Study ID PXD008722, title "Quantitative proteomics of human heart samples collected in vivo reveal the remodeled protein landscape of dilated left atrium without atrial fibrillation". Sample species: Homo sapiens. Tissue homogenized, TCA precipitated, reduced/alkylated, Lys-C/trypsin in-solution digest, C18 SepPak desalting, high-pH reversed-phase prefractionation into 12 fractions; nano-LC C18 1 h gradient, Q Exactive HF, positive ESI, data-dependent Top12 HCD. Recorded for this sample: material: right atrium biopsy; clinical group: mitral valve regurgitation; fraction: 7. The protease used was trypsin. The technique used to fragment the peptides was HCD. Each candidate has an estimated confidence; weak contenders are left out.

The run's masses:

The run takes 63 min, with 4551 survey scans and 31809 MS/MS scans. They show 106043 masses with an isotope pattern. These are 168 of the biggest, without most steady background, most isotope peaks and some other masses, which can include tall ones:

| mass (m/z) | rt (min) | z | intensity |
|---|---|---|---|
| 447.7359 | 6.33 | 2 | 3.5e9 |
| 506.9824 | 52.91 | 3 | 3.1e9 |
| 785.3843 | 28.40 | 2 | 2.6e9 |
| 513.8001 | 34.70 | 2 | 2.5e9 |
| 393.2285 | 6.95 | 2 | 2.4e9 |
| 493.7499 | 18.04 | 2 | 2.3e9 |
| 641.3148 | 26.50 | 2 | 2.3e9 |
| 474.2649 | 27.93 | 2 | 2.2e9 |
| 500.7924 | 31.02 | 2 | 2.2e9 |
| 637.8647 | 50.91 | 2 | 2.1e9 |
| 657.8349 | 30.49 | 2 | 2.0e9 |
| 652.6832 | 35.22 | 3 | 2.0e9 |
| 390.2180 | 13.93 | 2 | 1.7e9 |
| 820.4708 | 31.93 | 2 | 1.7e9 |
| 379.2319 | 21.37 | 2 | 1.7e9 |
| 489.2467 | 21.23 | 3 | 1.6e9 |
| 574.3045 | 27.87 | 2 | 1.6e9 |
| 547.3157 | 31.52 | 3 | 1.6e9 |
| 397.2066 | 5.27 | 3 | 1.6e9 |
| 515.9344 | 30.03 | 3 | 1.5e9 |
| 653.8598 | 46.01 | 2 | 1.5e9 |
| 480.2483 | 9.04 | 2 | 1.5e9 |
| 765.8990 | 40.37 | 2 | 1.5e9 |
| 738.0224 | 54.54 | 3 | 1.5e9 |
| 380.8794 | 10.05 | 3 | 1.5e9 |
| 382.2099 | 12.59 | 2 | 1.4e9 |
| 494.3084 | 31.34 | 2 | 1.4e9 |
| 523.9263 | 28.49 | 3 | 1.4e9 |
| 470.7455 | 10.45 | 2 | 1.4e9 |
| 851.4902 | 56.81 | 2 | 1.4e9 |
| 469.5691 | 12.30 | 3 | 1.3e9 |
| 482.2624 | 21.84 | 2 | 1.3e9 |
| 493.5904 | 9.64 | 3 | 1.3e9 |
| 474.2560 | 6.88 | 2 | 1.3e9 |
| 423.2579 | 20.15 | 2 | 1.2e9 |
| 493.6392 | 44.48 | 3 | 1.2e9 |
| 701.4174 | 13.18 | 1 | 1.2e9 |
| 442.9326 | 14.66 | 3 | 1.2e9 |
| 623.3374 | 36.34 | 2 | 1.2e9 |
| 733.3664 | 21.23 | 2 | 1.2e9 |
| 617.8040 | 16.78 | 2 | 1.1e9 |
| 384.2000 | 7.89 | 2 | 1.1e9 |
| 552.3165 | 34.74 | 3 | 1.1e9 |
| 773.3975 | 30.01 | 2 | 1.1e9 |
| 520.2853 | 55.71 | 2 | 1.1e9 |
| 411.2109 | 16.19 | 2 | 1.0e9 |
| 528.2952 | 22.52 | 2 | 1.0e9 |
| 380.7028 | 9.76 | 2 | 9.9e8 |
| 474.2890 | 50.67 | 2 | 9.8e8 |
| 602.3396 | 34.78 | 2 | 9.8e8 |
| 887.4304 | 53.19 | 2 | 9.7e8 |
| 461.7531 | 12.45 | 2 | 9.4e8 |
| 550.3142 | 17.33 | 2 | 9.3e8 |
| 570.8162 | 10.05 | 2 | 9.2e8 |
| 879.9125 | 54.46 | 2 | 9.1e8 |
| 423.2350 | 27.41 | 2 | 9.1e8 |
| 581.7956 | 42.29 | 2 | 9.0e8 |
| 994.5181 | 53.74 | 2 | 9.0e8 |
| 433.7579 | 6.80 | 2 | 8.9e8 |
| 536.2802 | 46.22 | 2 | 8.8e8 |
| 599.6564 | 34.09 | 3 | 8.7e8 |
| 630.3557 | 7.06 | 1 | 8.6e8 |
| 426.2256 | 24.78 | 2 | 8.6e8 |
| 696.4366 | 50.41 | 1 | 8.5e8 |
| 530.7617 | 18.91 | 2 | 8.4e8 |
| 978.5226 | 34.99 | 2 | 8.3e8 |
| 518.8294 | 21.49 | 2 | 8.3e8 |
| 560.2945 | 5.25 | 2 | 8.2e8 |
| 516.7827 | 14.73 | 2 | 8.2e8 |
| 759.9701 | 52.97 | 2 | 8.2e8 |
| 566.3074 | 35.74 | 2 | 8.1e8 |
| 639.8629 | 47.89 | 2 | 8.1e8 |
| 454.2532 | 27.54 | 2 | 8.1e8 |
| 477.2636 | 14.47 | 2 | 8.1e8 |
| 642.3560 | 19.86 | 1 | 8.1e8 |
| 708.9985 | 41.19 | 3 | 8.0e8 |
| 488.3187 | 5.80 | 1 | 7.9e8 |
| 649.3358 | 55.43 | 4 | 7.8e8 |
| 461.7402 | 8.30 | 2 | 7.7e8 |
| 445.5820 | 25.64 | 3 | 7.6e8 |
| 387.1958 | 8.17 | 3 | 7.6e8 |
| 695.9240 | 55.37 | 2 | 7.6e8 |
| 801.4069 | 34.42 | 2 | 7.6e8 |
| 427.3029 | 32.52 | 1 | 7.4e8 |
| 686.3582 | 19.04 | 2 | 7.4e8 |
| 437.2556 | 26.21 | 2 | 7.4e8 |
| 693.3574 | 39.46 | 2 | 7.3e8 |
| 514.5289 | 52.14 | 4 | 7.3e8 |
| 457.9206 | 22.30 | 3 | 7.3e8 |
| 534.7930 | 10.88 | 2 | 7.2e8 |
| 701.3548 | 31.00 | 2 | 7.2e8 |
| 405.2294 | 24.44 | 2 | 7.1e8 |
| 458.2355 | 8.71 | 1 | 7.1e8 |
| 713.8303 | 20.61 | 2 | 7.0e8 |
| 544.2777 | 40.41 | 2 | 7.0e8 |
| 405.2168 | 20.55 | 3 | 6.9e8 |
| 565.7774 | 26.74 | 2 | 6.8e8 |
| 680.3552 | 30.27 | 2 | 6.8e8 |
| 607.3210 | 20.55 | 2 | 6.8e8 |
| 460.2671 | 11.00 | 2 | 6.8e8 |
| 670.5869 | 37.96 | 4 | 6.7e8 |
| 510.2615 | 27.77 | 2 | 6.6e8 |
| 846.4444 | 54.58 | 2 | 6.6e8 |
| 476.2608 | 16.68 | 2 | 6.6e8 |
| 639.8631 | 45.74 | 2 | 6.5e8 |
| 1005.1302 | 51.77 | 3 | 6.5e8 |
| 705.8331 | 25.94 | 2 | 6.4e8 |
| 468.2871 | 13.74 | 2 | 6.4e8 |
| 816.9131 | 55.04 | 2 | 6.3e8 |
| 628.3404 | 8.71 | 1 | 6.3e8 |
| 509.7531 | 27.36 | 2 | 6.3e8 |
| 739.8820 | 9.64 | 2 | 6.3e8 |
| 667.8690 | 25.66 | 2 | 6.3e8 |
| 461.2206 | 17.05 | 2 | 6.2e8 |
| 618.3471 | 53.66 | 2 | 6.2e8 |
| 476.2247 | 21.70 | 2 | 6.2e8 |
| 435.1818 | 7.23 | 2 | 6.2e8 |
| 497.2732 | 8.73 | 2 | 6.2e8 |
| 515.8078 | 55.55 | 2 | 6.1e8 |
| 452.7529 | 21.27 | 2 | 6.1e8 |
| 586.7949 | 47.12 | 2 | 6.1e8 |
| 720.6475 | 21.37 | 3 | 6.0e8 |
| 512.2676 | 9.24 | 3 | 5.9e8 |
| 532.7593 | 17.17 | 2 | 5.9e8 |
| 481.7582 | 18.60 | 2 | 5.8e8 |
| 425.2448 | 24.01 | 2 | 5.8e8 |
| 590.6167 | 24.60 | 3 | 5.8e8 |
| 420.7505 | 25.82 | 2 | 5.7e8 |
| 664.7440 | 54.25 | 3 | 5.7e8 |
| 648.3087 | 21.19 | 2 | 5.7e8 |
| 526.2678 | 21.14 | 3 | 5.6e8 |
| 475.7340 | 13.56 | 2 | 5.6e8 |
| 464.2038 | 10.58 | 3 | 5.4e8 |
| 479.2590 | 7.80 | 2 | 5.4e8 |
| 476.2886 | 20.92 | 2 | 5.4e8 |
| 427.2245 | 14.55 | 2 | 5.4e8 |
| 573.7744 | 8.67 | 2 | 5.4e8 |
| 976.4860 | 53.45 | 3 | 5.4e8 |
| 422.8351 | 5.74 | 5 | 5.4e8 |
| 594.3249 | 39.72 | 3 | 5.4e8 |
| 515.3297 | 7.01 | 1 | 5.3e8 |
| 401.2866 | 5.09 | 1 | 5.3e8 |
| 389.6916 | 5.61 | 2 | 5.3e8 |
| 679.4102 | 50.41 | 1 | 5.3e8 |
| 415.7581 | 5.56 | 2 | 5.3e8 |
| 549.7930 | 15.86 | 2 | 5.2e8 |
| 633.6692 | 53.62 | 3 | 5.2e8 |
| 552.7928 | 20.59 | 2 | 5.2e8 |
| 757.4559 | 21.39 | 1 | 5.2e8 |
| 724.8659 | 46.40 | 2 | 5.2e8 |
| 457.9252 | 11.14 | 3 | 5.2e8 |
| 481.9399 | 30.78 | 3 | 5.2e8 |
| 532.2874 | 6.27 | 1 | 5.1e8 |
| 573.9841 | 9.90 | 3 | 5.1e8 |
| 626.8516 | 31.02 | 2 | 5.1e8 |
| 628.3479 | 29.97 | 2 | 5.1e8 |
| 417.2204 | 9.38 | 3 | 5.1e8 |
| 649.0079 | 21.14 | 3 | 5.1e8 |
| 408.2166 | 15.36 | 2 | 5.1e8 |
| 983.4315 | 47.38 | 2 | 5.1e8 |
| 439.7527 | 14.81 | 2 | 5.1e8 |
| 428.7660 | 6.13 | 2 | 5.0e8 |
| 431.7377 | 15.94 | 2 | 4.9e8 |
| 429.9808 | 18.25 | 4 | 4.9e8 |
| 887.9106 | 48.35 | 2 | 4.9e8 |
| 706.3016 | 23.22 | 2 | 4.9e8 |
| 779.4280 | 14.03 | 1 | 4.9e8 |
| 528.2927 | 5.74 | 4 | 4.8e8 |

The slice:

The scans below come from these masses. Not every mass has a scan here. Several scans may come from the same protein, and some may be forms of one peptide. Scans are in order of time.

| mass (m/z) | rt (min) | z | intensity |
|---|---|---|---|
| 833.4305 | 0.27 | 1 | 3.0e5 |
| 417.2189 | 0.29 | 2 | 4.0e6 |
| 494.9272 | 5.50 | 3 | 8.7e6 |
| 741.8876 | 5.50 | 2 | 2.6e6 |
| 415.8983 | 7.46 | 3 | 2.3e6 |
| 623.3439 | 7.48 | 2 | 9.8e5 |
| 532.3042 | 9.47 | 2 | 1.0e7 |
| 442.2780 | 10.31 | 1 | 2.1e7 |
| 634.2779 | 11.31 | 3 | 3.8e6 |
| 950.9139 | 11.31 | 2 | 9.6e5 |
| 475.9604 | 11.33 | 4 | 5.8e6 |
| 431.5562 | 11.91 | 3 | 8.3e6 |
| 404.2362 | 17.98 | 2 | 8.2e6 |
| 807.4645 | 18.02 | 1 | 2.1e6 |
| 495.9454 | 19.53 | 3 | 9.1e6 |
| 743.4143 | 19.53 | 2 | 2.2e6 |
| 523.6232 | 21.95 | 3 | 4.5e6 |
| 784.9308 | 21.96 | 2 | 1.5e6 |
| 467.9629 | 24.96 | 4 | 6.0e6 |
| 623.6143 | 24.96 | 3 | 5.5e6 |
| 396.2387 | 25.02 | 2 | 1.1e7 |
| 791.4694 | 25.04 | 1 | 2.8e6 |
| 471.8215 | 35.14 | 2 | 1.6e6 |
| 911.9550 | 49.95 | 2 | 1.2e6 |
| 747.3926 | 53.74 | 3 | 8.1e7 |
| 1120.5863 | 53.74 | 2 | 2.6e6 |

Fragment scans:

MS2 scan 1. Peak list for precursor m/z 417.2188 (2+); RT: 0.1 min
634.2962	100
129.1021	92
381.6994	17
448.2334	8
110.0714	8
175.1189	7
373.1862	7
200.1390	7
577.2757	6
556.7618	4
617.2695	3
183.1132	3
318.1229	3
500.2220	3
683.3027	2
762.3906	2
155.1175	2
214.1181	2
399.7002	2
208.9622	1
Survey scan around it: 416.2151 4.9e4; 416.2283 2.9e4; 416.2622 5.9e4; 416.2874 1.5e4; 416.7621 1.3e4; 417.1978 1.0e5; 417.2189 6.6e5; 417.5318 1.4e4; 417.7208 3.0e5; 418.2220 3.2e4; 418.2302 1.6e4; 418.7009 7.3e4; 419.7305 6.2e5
Marked peaks: y1+ (175.12), y3+ (448.23), y4+ (577.28), y5+ (634.30), y6+ (762.39), y6++ (381.70), b2+ (200.14), y2-NH3+ (318.12), y5-NH3+ (617.27), y6-NH3++ (373.19), b2-NH3+ (183.11)
Top hit: AKGELC[Carbamidomethyl]R (secure)
From: Probable D-lactate dehydrogenase, mitochondrial (LDHD, Q86WU2)

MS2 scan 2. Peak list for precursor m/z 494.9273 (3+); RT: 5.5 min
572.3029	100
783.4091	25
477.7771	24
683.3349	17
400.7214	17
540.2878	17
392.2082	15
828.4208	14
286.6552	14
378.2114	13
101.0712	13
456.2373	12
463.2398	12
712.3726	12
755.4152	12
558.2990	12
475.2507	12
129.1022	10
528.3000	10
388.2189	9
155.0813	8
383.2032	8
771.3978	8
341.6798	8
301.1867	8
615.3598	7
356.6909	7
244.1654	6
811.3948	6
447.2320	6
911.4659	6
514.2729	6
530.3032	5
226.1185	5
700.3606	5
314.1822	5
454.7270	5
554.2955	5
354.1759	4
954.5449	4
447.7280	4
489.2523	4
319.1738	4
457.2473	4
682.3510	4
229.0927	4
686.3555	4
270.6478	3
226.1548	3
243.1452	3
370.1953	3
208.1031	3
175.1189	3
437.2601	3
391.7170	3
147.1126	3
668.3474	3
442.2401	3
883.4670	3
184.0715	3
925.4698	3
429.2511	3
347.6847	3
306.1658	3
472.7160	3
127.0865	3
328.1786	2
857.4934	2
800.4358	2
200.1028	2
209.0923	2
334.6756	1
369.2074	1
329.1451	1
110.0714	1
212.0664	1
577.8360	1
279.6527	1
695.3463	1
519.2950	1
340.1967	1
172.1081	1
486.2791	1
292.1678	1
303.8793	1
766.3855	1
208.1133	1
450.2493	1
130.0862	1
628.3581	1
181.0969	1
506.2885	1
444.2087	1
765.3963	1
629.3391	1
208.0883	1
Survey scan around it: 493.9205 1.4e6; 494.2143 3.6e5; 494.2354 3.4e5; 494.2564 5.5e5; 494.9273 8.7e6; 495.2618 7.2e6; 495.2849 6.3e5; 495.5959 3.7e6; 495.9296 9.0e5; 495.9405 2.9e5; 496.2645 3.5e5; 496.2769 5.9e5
Marked peaks: y1+ (147.11), y2+ (244.17), y3+ (301.19), y4+ (388.22), y5+ (475.25), y6+ (572.30), y6++ (286.66), y7+ (700.36), y8+ (771.40), y9+ (828.42), y10+ (925.47), y10++ (463.24), b4+ (457.25), b5+ (558.30), b5++ (279.65), b6++ (328.18), b7+ (712.37), b7++ (356.69), b8+ (783.41), b8++ (392.21), b9+ (911.47), b9++ (456.24), y1-H2O+ (129.10), y1-NH3+ (130.09), y2-H2O+ (226.15), y6-H2O+ (554.30), y7-H2O+ (682.35), y7-NH3+ (683.33), y7-H2O++ (341.68), y9-NH3+ (811.39), y10-NH3++ (454.73), b3-NH3+ (383.20), b5-H2O+ (540.29), b5-H2O++ (270.65), b6-H2O++ (319.17), b7-NH3+ (695.35), b7-H2O++ (347.68), b8-H2O+ (765.40), b8-NH3+ (766.39), b9-H2O++ (447.23), b9-NH3++ (447.73), a5+ (530.30), a8+ (755.42), a9+ (883.47), precursor-NH3+++ (489.25), PG-CO internal (127.09), PG internal (155.08), AQ-CO internal (172.11), AQ internal (200.10), QP internal (226.12), PSSG internal (329.15), PGAQ internal (354.18), imm. Q (101.07)
Top hit: KRDGTPGAQPSSGPK (secure)
From: KN motif and ankyrin repeat domain-containing protein 3 (KANK3, Q6NY19)

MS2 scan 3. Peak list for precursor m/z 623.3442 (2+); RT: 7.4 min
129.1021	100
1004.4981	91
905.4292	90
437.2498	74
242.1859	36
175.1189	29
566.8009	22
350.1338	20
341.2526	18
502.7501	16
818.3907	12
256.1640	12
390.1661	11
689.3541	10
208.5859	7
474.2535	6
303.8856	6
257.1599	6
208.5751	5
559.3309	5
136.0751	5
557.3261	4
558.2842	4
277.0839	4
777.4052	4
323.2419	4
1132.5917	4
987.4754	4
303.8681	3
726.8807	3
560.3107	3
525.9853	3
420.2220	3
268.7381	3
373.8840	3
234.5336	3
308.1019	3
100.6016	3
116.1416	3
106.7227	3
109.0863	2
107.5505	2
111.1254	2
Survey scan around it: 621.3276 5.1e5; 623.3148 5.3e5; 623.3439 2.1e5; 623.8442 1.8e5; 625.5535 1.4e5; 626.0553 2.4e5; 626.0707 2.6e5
Marked peaks: y1+ (175.12), y4+ (560.31), y5+ (689.35), y6+ (818.39), y7+ (905.43), y8+ (1004.50), y8++ (502.75), y9+ (1132.59), y9++ (566.80), b2+ (242.19), b3+ (341.25), b5+ (557.33), y8-NH3+ (987.48), y9-NH3++ (558.28), b3-H2O+ (323.24), KQ internal (257.16)
Top hit: LKVSEEEKQR (secure)
From: Coiled-coil domain-containing protein 91 (CCDC91, Q7Z6B0)

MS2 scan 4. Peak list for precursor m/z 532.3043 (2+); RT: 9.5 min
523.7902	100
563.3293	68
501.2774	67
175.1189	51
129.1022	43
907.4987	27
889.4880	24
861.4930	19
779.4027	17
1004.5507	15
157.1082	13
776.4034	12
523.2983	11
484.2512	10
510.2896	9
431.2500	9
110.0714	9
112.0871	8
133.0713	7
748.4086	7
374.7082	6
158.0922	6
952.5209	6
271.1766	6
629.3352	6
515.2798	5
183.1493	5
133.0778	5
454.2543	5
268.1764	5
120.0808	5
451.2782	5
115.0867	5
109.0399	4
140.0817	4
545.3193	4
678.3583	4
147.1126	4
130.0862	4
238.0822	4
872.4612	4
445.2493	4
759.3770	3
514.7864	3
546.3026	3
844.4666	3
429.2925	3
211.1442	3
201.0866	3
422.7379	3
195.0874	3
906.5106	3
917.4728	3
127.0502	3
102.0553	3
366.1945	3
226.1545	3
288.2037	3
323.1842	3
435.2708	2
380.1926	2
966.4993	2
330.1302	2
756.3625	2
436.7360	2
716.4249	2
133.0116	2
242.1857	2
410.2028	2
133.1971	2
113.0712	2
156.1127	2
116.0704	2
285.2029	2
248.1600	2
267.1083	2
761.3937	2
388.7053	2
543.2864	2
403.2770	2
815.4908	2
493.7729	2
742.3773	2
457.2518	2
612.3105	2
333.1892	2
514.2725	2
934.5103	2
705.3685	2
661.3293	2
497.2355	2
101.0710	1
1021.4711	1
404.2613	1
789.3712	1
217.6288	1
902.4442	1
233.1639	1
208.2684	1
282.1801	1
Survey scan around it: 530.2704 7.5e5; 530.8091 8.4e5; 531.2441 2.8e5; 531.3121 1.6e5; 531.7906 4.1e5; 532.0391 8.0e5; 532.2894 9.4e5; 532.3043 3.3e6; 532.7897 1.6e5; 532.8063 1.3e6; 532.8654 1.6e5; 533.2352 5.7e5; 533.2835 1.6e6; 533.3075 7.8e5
Marked peaks: y1+ (175.12), y2+ (288.20), y3+ (435.27), y4+ (563.33), y5+ (678.36), y6+ (779.40), y7+ (907.50), y7++ (454.25), b2+ (285.20), b4+ (501.28), b5+ (629.34), b6+ (776.40), b6++ (388.71), b7+ (889.49), b7++ (445.25), y1-H2O+ (157.11), y1-NH3+ (158.09), y2-NH3+ (271.18), y4-H2O+ (545.32), y4-NH3+ (546.30), y5-NH3+ (661.33), y6-H2O+ (761.39), b2-NH3+ (268.18), b4-NH3+ (484.25), b5-NH3+ (612.31), b6-NH3+ (759.38), b6-NH3++ (380.19), b7-NH3+ (872.46), b7-NH3++ (436.74), a6+ (748.41), a7+ (861.49), precursor-H2O++ (523.30), precursor-NH3++ (523.79), imm. Q (101.07), imm. R-NH3 (112.09), imm. F (120.08)
Top hit: RKTDQFLR (secure)
From: Ubiquinone biosynthesis protein COQ9, mitochondrial (COQ9, O75208)

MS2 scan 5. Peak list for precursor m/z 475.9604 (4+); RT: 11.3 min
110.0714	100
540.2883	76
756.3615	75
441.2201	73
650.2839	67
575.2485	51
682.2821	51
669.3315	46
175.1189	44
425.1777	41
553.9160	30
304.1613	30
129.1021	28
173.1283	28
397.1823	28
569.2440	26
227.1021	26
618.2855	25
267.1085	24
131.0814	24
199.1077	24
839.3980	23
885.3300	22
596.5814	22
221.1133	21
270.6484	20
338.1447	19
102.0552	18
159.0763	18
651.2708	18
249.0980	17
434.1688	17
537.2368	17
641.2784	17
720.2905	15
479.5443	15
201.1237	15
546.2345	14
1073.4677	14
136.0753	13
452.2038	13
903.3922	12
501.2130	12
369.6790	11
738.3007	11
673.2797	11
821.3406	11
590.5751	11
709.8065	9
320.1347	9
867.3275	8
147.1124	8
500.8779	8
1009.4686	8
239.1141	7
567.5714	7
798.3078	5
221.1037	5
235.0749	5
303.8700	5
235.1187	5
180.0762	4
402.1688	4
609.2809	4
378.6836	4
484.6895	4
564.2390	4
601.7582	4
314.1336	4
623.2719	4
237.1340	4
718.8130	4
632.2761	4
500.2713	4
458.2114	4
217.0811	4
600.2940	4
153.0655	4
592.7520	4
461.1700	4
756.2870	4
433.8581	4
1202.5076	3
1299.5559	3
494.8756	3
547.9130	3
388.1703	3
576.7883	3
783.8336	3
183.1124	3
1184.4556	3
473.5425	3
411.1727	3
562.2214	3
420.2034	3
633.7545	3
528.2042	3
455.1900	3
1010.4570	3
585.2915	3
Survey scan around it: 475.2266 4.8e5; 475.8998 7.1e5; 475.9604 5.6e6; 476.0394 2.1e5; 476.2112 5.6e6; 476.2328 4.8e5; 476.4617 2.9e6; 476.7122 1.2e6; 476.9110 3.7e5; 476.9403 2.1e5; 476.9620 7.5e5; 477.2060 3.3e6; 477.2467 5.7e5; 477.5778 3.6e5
Marked peaks: y1+ (175.12), y2+ (304.16), y3+ (441.22), y3++ (221.11), y4+ (540.29), y4++ (270.65), y5+ (669.33), y6+ (756.36), y6++ (378.68), y7+ (903.39), y7++ (452.20), y9++ (569.24), y10++ (633.75), y11++ (682.28), y11+++ (455.19), y12+++ (500.88), y14+++ (567.57), y15+++ (596.58), b2+ (201.12), y6-H2O++ (369.68), y7-CH4SO+ (839.40), y7-CH4SO++ (420.20), y9-CH4SO+ (1073.47), y9-CH4SO++ (537.24), y10-CH4SO+ (1202.51), y10-CH4SO++ (601.76), y11-CH4SO+ (1299.56), y11-CH4SO++ (650.28), y11-H2O++ (673.28), b2-H2O+ (183.11), a2+ (173.13), SA-CO internal (131.08), SA internal (159.08), PE-CO internal (199.11), ES internal (217.08), PE internal (227.10), SM[Oxidation] internal (235.07), HP internal (235.12), VH internal (237.13), EH-CO internal (239.11), EH-H2O internal (249.10), EH internal (267.11), PES internal (314.13), AEH-H2O internal (320.13), AEH internal (338.14), SAEH internal (425.18), PESM[Oxidation] internal (461.17), imm. E (102.06), imm. H (110.07), y12+++ iso1 (501.21)
Top hit: ISAEHPESM[Oxidation]M[Oxidation]SEVHER (secure)
From: Coiled-coil domain-containing protein 141 (CCDC141, Q6ZP82)

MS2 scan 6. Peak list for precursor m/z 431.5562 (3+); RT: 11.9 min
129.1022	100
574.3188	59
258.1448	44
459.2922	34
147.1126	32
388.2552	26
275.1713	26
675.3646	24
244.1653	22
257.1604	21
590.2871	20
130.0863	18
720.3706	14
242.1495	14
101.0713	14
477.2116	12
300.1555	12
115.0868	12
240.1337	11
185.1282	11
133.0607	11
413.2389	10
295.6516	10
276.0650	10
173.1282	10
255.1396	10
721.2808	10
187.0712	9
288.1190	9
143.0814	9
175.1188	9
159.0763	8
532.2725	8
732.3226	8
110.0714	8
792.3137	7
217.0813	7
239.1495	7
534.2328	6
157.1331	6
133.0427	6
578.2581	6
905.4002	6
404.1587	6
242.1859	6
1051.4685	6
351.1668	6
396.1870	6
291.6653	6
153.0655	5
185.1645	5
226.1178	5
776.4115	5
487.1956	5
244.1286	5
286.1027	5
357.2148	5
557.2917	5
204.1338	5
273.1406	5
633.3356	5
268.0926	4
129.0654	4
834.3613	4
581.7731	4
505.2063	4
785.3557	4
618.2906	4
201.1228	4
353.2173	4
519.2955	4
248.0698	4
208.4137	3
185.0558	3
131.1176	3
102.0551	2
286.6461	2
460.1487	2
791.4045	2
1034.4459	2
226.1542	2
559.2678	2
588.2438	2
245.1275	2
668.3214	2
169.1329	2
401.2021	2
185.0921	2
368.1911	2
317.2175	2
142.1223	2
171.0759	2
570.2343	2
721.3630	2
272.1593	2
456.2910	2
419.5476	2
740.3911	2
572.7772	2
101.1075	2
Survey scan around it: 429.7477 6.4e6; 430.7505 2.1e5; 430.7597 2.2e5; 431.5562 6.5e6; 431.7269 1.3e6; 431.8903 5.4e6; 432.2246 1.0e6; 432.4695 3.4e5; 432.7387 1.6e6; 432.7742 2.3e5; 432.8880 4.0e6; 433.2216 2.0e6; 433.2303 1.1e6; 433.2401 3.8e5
Marked peaks: y1+ (147.11), y2+ (275.17), y3+ (388.26), y4+ (459.29), y5+ (574.32), y6+ (675.36), y7+ (776.41), y9+ (1051.47), y10++ (590.29), b2+ (242.19), b3+ (357.21), b5+ (618.29), b7+ (834.36), b8+ (905.40), y1-H2O+ (129.10), y1-NH3+ (130.09), y2-H2O+ (257.16), y2-NH3+ (258.14), y5-NH3+ (557.29), y9-NH3+ (1034.45), y10-NH3++ (581.77), b6-H2O++ (351.17), TDA internal (288.12), DAL internal (300.16), TDAL internal (401.20), KDC[Carbamidomethyl] internal (404.16), KDC[Carbamidomethyl]T internal (505.21), imm. Q (101.07), imm. K (101.11), imm. C(cam) (133.04)
Top hit: IKDC[Carbamidomethyl]TTDALQK (secure)
From: Coiled-coil domain-containing protein 141 (CCDC141, Q6ZP82)

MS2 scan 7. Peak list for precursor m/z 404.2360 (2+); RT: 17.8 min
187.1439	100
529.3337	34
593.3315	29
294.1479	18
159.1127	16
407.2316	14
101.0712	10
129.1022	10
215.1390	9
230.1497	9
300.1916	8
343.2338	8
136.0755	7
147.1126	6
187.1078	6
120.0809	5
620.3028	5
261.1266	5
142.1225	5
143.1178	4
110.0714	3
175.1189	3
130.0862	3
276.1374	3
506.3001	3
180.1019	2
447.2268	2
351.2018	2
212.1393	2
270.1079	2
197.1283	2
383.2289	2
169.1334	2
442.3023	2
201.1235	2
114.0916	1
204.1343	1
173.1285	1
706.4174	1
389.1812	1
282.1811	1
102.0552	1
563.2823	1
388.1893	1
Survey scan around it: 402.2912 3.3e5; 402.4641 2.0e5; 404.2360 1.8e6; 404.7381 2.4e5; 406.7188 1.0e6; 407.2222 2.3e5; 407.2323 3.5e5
Marked peaks: y1+ (147.11), y2+ (294.15), y3+ (407.23), y4+ (506.30), y5+ (593.33), y6+ (706.42), b2+ (215.14), y1-H2O+ (129.10), y1-NH3+ (130.09), y2-CH4SO+ (230.15), y2-H2O+ (276.14), y3-CH4SO+ (343.23), y4-CH4SO+ (442.30), y5-CH4SO+ (529.33), b2-H2O+ (197.13), b4-H2O+ (383.23), a2+ (187.14), SV-CO internal (159.11), IS-CO internal (173.13), SV internal (187.11), IS internal (201.12), IM[Oxidation] internal (261.13), ISV-H2O internal (282.18), ISV internal (300.19), SVIM[Oxidation] internal (447.23)
Top hit: TISVIM[Oxidation]K (secure)
From: Sulfide:quinone oxidoreductase, mitochondrial (SQOR, Q9Y6N5)

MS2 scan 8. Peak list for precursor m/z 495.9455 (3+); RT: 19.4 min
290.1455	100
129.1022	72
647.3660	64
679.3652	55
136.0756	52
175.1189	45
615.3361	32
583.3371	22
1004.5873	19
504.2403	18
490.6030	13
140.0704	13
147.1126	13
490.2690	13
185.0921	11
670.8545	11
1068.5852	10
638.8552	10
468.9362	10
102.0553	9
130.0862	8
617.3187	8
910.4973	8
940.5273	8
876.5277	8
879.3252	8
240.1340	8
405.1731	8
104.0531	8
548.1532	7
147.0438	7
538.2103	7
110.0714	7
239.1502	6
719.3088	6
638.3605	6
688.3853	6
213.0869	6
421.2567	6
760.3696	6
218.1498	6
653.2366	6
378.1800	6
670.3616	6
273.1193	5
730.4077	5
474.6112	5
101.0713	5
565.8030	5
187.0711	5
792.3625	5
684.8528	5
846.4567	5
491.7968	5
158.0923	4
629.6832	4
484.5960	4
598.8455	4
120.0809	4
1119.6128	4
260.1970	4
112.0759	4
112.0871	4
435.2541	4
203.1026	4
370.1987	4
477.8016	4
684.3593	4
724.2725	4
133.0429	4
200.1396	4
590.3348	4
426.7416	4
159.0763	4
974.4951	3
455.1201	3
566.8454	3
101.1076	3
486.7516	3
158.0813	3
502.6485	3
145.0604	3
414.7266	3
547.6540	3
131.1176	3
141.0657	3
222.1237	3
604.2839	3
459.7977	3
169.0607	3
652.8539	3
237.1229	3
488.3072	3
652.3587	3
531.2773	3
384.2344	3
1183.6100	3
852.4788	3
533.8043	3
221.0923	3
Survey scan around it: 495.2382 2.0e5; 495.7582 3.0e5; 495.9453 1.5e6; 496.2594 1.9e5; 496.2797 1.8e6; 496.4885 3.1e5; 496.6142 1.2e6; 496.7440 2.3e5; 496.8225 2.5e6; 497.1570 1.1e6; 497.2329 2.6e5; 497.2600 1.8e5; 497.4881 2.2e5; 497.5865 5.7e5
Marked peaks: y1+ (175.12), y2+ (290.15), y3+ (405.17), y4+ (504.24), y5+ (617.32), y6+ (730.41), y8+ (974.50), y9++ (565.80), y10++ (615.34), y11++ (679.37), b7++ (435.25), b8++ (491.80), b10++ (598.85), y1-NH3+ (158.09), y2-NH3+ (273.12), y8-CH4SO+ (910.50), y9-CH4SO++ (533.80), y10-CH4SO++ (583.34), y11-CH4SO++ (647.37), y11-H2O++ (670.36), y11-NH3++ (670.85), b2-H2O+ (239.15), b2-NH3+ (240.13), b2-H2O++ (120.08), b6-NH3++ (370.20), b7-NH3+ (852.48), b7-NH3++ (426.74), b10-NH3++ (590.33), a1+ (101.11), precursor-CH4SO+++ (474.61), precursor-NH3+++ (490.27), QVR internal (384.23), imm. Q (101.07), imm. M (104.05), imm. R-NH3 (112.09), precursor-NH3+++ iso1 (490.60)
Top hit: KQVRPM[Oxidation]LLVDDR (secure)
From: Haloacid dehalogenase-like hydrolase domain-containing protein 2 (HDHD2, Q9H0R4)

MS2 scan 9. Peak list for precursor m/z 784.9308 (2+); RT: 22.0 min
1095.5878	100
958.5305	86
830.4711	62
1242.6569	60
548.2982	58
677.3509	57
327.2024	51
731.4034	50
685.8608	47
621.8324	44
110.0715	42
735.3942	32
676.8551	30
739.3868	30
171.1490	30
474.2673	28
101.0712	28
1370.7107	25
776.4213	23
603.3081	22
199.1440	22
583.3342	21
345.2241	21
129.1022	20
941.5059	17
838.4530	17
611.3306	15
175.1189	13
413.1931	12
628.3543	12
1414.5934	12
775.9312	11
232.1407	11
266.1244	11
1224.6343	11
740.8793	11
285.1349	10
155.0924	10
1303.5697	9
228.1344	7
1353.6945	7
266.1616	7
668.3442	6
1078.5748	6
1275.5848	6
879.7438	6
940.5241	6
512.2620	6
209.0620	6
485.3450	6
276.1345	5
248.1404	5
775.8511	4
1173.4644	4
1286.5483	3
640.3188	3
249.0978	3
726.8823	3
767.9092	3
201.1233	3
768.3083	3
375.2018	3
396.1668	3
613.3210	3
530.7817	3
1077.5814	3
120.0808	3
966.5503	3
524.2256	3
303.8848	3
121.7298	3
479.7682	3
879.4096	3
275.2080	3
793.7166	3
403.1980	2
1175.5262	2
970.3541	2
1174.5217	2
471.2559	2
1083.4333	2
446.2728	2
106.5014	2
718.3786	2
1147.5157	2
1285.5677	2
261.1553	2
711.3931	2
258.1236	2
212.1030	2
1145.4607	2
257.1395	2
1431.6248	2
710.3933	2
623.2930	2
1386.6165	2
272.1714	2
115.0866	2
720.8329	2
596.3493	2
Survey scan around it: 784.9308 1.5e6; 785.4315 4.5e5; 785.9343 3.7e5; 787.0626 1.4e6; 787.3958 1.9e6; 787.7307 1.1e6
Marked peaks: y1+ (175.12), y2+ (232.14), y3+ (345.22), y5+ (603.31), y6+ (731.40), y7+ (830.47), y8+ (958.53), y8++ (479.77), y10+ (1242.66), y10++ (621.83), y11+ (1370.71), y11++ (685.86), y12++ (735.39), b2+ (199.14), b3+ (327.20), b4+ (474.27), b5+ (611.33), b6+ (739.39), b7+ (838.45), b8+ (966.55), b9+ (1095.59), b9++ (548.30), b10+ (1224.63), y8-H2O+ (940.52), y8-NH3+ (941.51), y8-NH3++ (471.26), y10-NH3++ (613.32), y11-NH3+ (1353.69), y11-H2O++ (676.86), y11-NH3++ (677.35), y12-NH3++ (726.88), b9-H2O+ (1077.58), b9-NH3+ (1078.57), a2+ (171.15), a4+ (446.27), a5+ (583.33), a6+ (711.39), precursor-H2O++ (775.93), precursor-NH3++ (776.42), VQ internal (228.13), QF-CO internal (248.14), FH-CO internal (257.14), HQ internal (266.12), QF internal (276.13), FH internal (285.13), VQF internal (375.20), QFH internal (413.19), VQFH internal (512.26), imm. Q (101.07), imm. H (110.07), imm. F (120.08)
Top hit: VVQFHQVKEELGR (secure)
From: Coiled-coil domain-containing protein 141 (CCDC141, Q6ZP82)

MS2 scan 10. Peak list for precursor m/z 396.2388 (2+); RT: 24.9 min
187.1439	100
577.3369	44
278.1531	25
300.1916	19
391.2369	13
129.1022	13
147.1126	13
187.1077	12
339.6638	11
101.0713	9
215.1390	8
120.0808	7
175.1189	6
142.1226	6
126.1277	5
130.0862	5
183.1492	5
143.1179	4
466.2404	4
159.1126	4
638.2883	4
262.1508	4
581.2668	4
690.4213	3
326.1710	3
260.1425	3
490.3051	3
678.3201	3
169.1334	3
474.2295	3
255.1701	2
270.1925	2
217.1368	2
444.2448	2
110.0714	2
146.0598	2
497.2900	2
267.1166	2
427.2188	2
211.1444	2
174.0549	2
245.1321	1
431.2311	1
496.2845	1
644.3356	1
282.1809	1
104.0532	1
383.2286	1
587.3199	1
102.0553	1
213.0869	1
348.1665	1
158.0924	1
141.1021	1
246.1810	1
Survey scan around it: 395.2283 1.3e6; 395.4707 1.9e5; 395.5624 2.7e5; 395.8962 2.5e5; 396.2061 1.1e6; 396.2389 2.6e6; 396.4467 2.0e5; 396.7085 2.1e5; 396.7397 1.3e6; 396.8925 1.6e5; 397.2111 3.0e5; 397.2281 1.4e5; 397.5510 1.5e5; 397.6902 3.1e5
Against scan 7, this peptide measures about 15.99 Da lighter. Recurring here: scan 7's b2+ and y1+. Moved by the same mass: scan 7's y2+ to 278.15, y3+ to 391.24, y4+ to 490.31, y5+ to 577.34, y6+ to 690.42.
Marked peaks: y1+ (147.11), y2+ (278.15), y3+ (391.24), y4+ (490.31), y5+ (577.34), y6+ (690.42), b2+ (215.14), y1-H2O+ (129.10), y1-NH3+ (130.09), y2-H2O+ (260.14), b4-H2O+ (383.23), a2+ (187.14), SV-CO internal (159.11), SV internal (187.11), IM-CO internal (217.14), IM internal (245.13), ISV-H2O internal (282.18), ISV internal (300.19), SVIM internal (431.23), imm. M (104.05)
Top hit: TISVIMK (secure)
From: Sulfide:quinone oxidoreductase, mitochondrial (SQOR, Q9Y6N5)

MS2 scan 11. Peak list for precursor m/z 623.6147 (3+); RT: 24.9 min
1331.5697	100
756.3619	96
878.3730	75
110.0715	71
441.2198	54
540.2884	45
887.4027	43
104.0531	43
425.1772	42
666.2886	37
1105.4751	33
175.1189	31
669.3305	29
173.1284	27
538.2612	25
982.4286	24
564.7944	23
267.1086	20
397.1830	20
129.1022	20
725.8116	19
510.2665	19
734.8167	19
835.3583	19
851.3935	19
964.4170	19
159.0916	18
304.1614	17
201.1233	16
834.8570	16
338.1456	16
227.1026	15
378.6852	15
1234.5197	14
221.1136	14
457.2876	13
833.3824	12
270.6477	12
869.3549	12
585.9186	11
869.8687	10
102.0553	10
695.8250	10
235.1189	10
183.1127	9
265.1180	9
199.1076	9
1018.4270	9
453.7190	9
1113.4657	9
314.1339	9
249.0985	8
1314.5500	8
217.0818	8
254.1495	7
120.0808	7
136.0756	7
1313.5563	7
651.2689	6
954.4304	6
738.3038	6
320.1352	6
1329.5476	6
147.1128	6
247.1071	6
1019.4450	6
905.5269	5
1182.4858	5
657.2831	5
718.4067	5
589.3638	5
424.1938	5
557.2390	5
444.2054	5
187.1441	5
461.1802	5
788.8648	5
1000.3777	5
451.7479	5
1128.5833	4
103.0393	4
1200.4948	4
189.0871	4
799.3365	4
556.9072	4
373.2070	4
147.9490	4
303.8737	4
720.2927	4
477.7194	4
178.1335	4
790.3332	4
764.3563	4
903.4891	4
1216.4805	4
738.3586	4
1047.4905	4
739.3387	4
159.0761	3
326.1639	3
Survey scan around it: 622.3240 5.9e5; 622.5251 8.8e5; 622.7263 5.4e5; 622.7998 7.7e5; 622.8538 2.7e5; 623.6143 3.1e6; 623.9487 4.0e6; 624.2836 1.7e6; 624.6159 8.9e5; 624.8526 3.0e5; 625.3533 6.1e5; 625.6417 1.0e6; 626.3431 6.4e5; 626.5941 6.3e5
Compared with scan 5, the neutral mass is about 31.99 Da lighter. Recurring here: that scan's y2+, y3+, y3++, y4+, y4++, y5+, y6+ and y6++. Shifted by that mass, divided by the ion's charge: scan 5's y11++ to 666.29, y14+++ to 556.91, y15+++ to 585.92.
Marked peaks: y1+ (175.12), y2+ (304.16), y3+ (441.22), y3++ (221.11), y4+ (540.29), y4++ (270.65), y5+ (669.33), y6+ (756.36), y6++ (378.69), y7+ (887.40), y7++ (444.21), y9+ (1105.48), y10+ (1234.52), y11+ (1331.57), y11++ (666.29), y12++ (734.82), y13++ (799.34), y14++ (834.86), y14+++ (556.91), y15++ (878.37), y15+++ (585.92), b2+ (201.12), b5+ (538.26), b7+ (764.36), b8+ (851.39), b9+ (982.43), b10+ (1113.47), b10++ (557.24), b11+ (1200.49), b12+ (1329.55), y3-NH3+ (424.19), y5-H2O++ (326.16), y6-H2O+ (738.36), y6-NH3+ (739.34), y11-H2O+ (1313.56), y11-NH3+ (1314.55), y11-H2O++ (657.28), y12-H2O++ (725.81), y13-H2O++ (790.33), y15-NH3++ (869.87), b2-H2O+ (183.11), b3-H2O+ (254.15), b8-H2O+ (833.38), b9-H2O+ (964.42), b11-H2O+ (1182.49), a2+ (173.13), a5+ (510.27), a9+ (954.43), SA internal (159.08), ES-CO internal (189.09), PE-CO internal (199.11), ES internal (217.08), PE internal (227.10), HP internal (235.12), EH-H2O internal (249.10), EH internal (267.11), PES internal (314.13), AEH-H2O internal (320.14), AEH internal (338.15), SAEH internal (425.18), imm. E (102.06), imm. M (104.05), imm. H (110.07), y14++ iso1 (835.36)
Top hit: ISAEHPESMMSEVHER (secure)
From: Coiled-coil domain-containing protein 141 (CCDC141, Q6ZP82)

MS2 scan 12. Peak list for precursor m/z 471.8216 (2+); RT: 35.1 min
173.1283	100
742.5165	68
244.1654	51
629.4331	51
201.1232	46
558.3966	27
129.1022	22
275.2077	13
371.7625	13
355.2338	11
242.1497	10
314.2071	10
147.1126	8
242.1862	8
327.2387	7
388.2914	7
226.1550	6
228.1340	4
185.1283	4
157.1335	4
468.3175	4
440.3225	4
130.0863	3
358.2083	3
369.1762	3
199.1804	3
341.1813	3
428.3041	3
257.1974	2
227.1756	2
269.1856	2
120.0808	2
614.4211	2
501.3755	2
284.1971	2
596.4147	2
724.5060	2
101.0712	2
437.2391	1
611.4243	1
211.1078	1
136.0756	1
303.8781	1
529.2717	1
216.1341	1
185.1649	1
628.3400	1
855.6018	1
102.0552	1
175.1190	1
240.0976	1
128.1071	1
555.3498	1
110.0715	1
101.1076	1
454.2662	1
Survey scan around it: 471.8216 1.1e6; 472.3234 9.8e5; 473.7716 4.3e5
Marked peaks: y1+ (147.11), y2+ (275.21), y3+ (388.29), y4+ (501.38), y5+ (558.40), y6+ (629.43), y7+ (742.52), y7++ (371.76), y8+ (855.60), y8++ (428.30), b2+ (201.12), b3+ (314.21), b6+ (555.35), y1-H2O+ (129.10), y1-NH3+ (130.09), y2-H2O+ (257.20), a2+ (173.13), LA-CO internal (157.13), LA internal (185.13), LL-CO internal (199.18), LL internal (227.18), LAG internal (242.15), LK internal (242.19), GLL internal (284.20), LLAG internal (355.23), imm. K (101.11)
Top hit: SLLAGLLKK (secure)
From: RAC-beta serine/threonine-protein kinase (AKT2, P31751)

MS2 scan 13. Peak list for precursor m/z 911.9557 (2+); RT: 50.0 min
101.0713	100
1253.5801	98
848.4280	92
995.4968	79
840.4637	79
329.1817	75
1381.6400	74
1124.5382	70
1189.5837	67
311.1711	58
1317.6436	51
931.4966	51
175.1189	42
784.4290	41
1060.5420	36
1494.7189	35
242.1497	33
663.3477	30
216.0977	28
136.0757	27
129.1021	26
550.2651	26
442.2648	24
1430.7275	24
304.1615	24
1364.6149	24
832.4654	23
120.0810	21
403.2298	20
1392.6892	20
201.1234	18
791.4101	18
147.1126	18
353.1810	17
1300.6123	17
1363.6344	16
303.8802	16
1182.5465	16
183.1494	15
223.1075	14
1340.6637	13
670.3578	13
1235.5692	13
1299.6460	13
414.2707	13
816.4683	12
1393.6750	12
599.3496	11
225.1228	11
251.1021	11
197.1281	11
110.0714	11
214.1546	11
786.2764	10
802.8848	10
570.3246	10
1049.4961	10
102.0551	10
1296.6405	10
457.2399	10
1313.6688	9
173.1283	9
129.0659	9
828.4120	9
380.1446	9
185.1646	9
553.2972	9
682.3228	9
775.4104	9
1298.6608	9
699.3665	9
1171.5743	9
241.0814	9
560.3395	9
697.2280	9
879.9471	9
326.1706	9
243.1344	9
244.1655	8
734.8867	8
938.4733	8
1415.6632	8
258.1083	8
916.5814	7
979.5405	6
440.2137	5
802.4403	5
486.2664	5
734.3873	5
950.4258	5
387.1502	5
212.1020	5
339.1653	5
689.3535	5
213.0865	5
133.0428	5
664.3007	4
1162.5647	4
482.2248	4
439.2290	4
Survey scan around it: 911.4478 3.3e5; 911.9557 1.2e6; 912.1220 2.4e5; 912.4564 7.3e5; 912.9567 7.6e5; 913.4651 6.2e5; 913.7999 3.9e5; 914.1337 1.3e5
Marked peaks: y1+ (175.12), y2+ (304.16), y3+ (403.23), y4+ (550.27), y5+ (663.35), y6+ (791.41), y7+ (848.43), y8+ (995.50), y9+ (1124.54), y10+ (1253.58), y11+ (1381.64), y12+ (1494.72), b2+ (201.12), b3+ (329.18), b4+ (442.26), b5+ (570.32), b6+ (699.37), b7+ (828.41), y4-CH4SO+ (486.27), y5-CH4SO+ (599.35), y7-CH4SO+ (784.43), y8-CH4SO+ (931.50), y9-CH4SO+ (1060.54), y10-CH4SO+ (1189.58), y10-H2O+ (1235.57), y11-CH4SO+ (1317.64), y11-H2O+ (1363.63), y11-NH3+ (1364.61), y11-H2O++ (682.32), y12-CH4SO+ (1430.73), y13-H2O++ (802.88), b3-H2O+ (311.17), b5-NH3+ (553.30), a2+ (173.13), a4+ (414.27), QL-CO internal (214.15), SQ internal (216.10), QL internal (242.15), QE internal (258.11), QEE internal (387.15), SQLQ internal (457.24), imm. Q (101.07), imm. E (102.06), imm. F (120.08)
Top hit: LSQLQEEFGQLM[Oxidation]VER (secure)
From: Coiled-coil domain-containing protein 141 (CCDC141, Q6ZP82)

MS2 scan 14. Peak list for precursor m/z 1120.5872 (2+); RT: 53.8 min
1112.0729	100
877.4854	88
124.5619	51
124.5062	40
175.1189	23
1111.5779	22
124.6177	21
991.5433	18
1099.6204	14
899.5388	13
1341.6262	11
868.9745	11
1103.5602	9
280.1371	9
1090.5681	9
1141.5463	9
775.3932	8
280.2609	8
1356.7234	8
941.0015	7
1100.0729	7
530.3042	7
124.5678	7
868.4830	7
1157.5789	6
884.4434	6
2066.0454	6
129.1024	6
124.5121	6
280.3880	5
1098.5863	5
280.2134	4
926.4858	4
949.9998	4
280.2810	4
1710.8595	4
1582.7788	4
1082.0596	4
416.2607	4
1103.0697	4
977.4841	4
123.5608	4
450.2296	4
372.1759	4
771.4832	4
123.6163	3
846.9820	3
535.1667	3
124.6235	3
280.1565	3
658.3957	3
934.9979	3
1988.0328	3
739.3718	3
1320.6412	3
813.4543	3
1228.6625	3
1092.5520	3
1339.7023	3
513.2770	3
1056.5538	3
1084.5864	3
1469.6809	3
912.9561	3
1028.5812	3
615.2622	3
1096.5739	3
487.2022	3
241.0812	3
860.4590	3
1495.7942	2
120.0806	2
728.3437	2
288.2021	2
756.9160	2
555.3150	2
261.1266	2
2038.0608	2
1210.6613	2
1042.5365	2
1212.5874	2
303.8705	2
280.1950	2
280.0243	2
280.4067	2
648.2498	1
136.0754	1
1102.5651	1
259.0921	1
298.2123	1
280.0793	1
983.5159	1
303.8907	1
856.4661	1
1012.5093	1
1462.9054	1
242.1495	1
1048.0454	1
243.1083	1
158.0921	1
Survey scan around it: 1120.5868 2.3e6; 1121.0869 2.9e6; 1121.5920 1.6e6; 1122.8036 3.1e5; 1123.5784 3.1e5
Marked peaks: y1+ (175.12), y2+ (288.20), y3+ (416.26), y4+ (530.30), y5+ (658.40), y6+ (771.48), y7+ (899.54), y8+ (1028.58), y9+ (1099.62), y10+ (1228.66), y11+ (1356.72), y12++ (756.92), y13++ (813.45), y14++ (877.49), y15++ (935.00), y16++ (991.54), b2+ (259.09), b3+ (372.18), b4+ (487.20), b5+ (615.26), b6+ (728.34), b7+ (884.44), b8+ (1012.51), b9+ (1141.55), b10+ (1212.59), b11+ (1341.63), b12+ (1469.68), b13+ (1582.78), b14+ (1710.86), b15++ (912.96), b17+ (2066.05), y1-NH3+ (158.09), y4-NH3+ (513.28), y10-H2O+ (1210.66), y11-NH3+ (1339.70), y12-NH3+ (1495.79), y14-H2O++ (868.48), y14-NH3++ (868.97), y15-NH3++ (926.49), b2-H2O+ (241.08), a17+ (2038.06), precursor-H2O++ (1111.58), precursor-NH3++ (1112.07), QL internal (242.15), NQ internal (243.11)
Top hit: [Acetyl]-SELDQLRQEAEQLKNQIR (secure)
From: Guanine nucleotide-binding protein G(I)/G(S)/G(T) subunit beta-1 (GNB1, P62873)

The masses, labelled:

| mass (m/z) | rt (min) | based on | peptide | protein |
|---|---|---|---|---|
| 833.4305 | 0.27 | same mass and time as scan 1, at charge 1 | AKGELC[Carbamidomethyl]R | LDHD |
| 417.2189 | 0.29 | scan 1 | AKGELC[Carbamidomethyl]R | LDHD |
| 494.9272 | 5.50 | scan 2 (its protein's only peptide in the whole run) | KRDGTPGAQPSSGPK | KANK3 (rests on one peptide) |
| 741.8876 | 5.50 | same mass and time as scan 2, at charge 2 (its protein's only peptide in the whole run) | KRDGTPGAQPSSGPK | KANK3 (rests on one peptide) |
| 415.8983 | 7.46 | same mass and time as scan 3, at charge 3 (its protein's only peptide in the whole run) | LKVSEEEKQR | CCDC91 (rests on one peptide) |
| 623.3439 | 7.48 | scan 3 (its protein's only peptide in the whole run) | LKVSEEEKQR | CCDC91 (rests on one peptide) |
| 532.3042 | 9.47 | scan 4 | RKTDQFLR | COQ9 |
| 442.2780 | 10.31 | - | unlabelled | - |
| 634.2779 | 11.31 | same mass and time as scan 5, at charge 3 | ISAEHPESM[Oxidation]M[Oxidation]SEVHER | CCDC141 |
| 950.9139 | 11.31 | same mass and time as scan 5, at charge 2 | ISAEHPESM[Oxidation]M[Oxidation]SEVHER | CCDC141 |
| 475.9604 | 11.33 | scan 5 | ISAEHPESM[Oxidation]M[Oxidation]SEVHER | CCDC141 |
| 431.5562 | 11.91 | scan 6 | IKDC[Carbamidomethyl]TTDALQK | CCDC141 |
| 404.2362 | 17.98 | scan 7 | TISVIM[Oxidation]K | SQOR |
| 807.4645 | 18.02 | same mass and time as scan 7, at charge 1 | TISVIM[Oxidation]K | SQOR |
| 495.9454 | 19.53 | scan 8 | KQVRPM[Oxidation]LLVDDR | HDHD2 |
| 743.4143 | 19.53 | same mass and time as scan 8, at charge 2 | KQVRPM[Oxidation]LLVDDR | HDHD2 |
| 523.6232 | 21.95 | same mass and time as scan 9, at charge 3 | VVQFHQVKEELGR | CCDC141 |
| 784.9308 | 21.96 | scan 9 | VVQFHQVKEELGR | CCDC141 |
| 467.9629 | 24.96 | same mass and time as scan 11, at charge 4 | ISAEHPESMMSEVHER | CCDC141 |
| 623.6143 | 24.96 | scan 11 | ISAEHPESMMSEVHER | CCDC141 |
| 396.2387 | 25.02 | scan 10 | TISVIMK | SQOR |
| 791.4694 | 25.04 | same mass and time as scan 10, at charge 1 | TISVIMK | SQOR |
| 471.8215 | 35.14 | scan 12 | SLLAGLLKK | AKT2 |
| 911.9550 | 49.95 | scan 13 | LSQLQEEFGQLM[Oxidation]VER | CCDC141 |
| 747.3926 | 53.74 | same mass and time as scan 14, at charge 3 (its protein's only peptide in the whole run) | [Acetyl]-SELDQLRQEAEQLKNQIR | GNB1 (rests on one peptide) |
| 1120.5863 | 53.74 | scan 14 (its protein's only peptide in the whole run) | [Acetyl]-SELDQLRQEAEQLKNQIR | GNB1 (rests on one peptide) |

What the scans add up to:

- Scans 5, 6, 9, 11 and 13: 4 peptides of Coiled-coil domain-containing protein 141 (CCDC141, Q6ZP82). These scans cover residues 334-348, 400-410, 789-801 and 1315-1330 of its 1530 residues.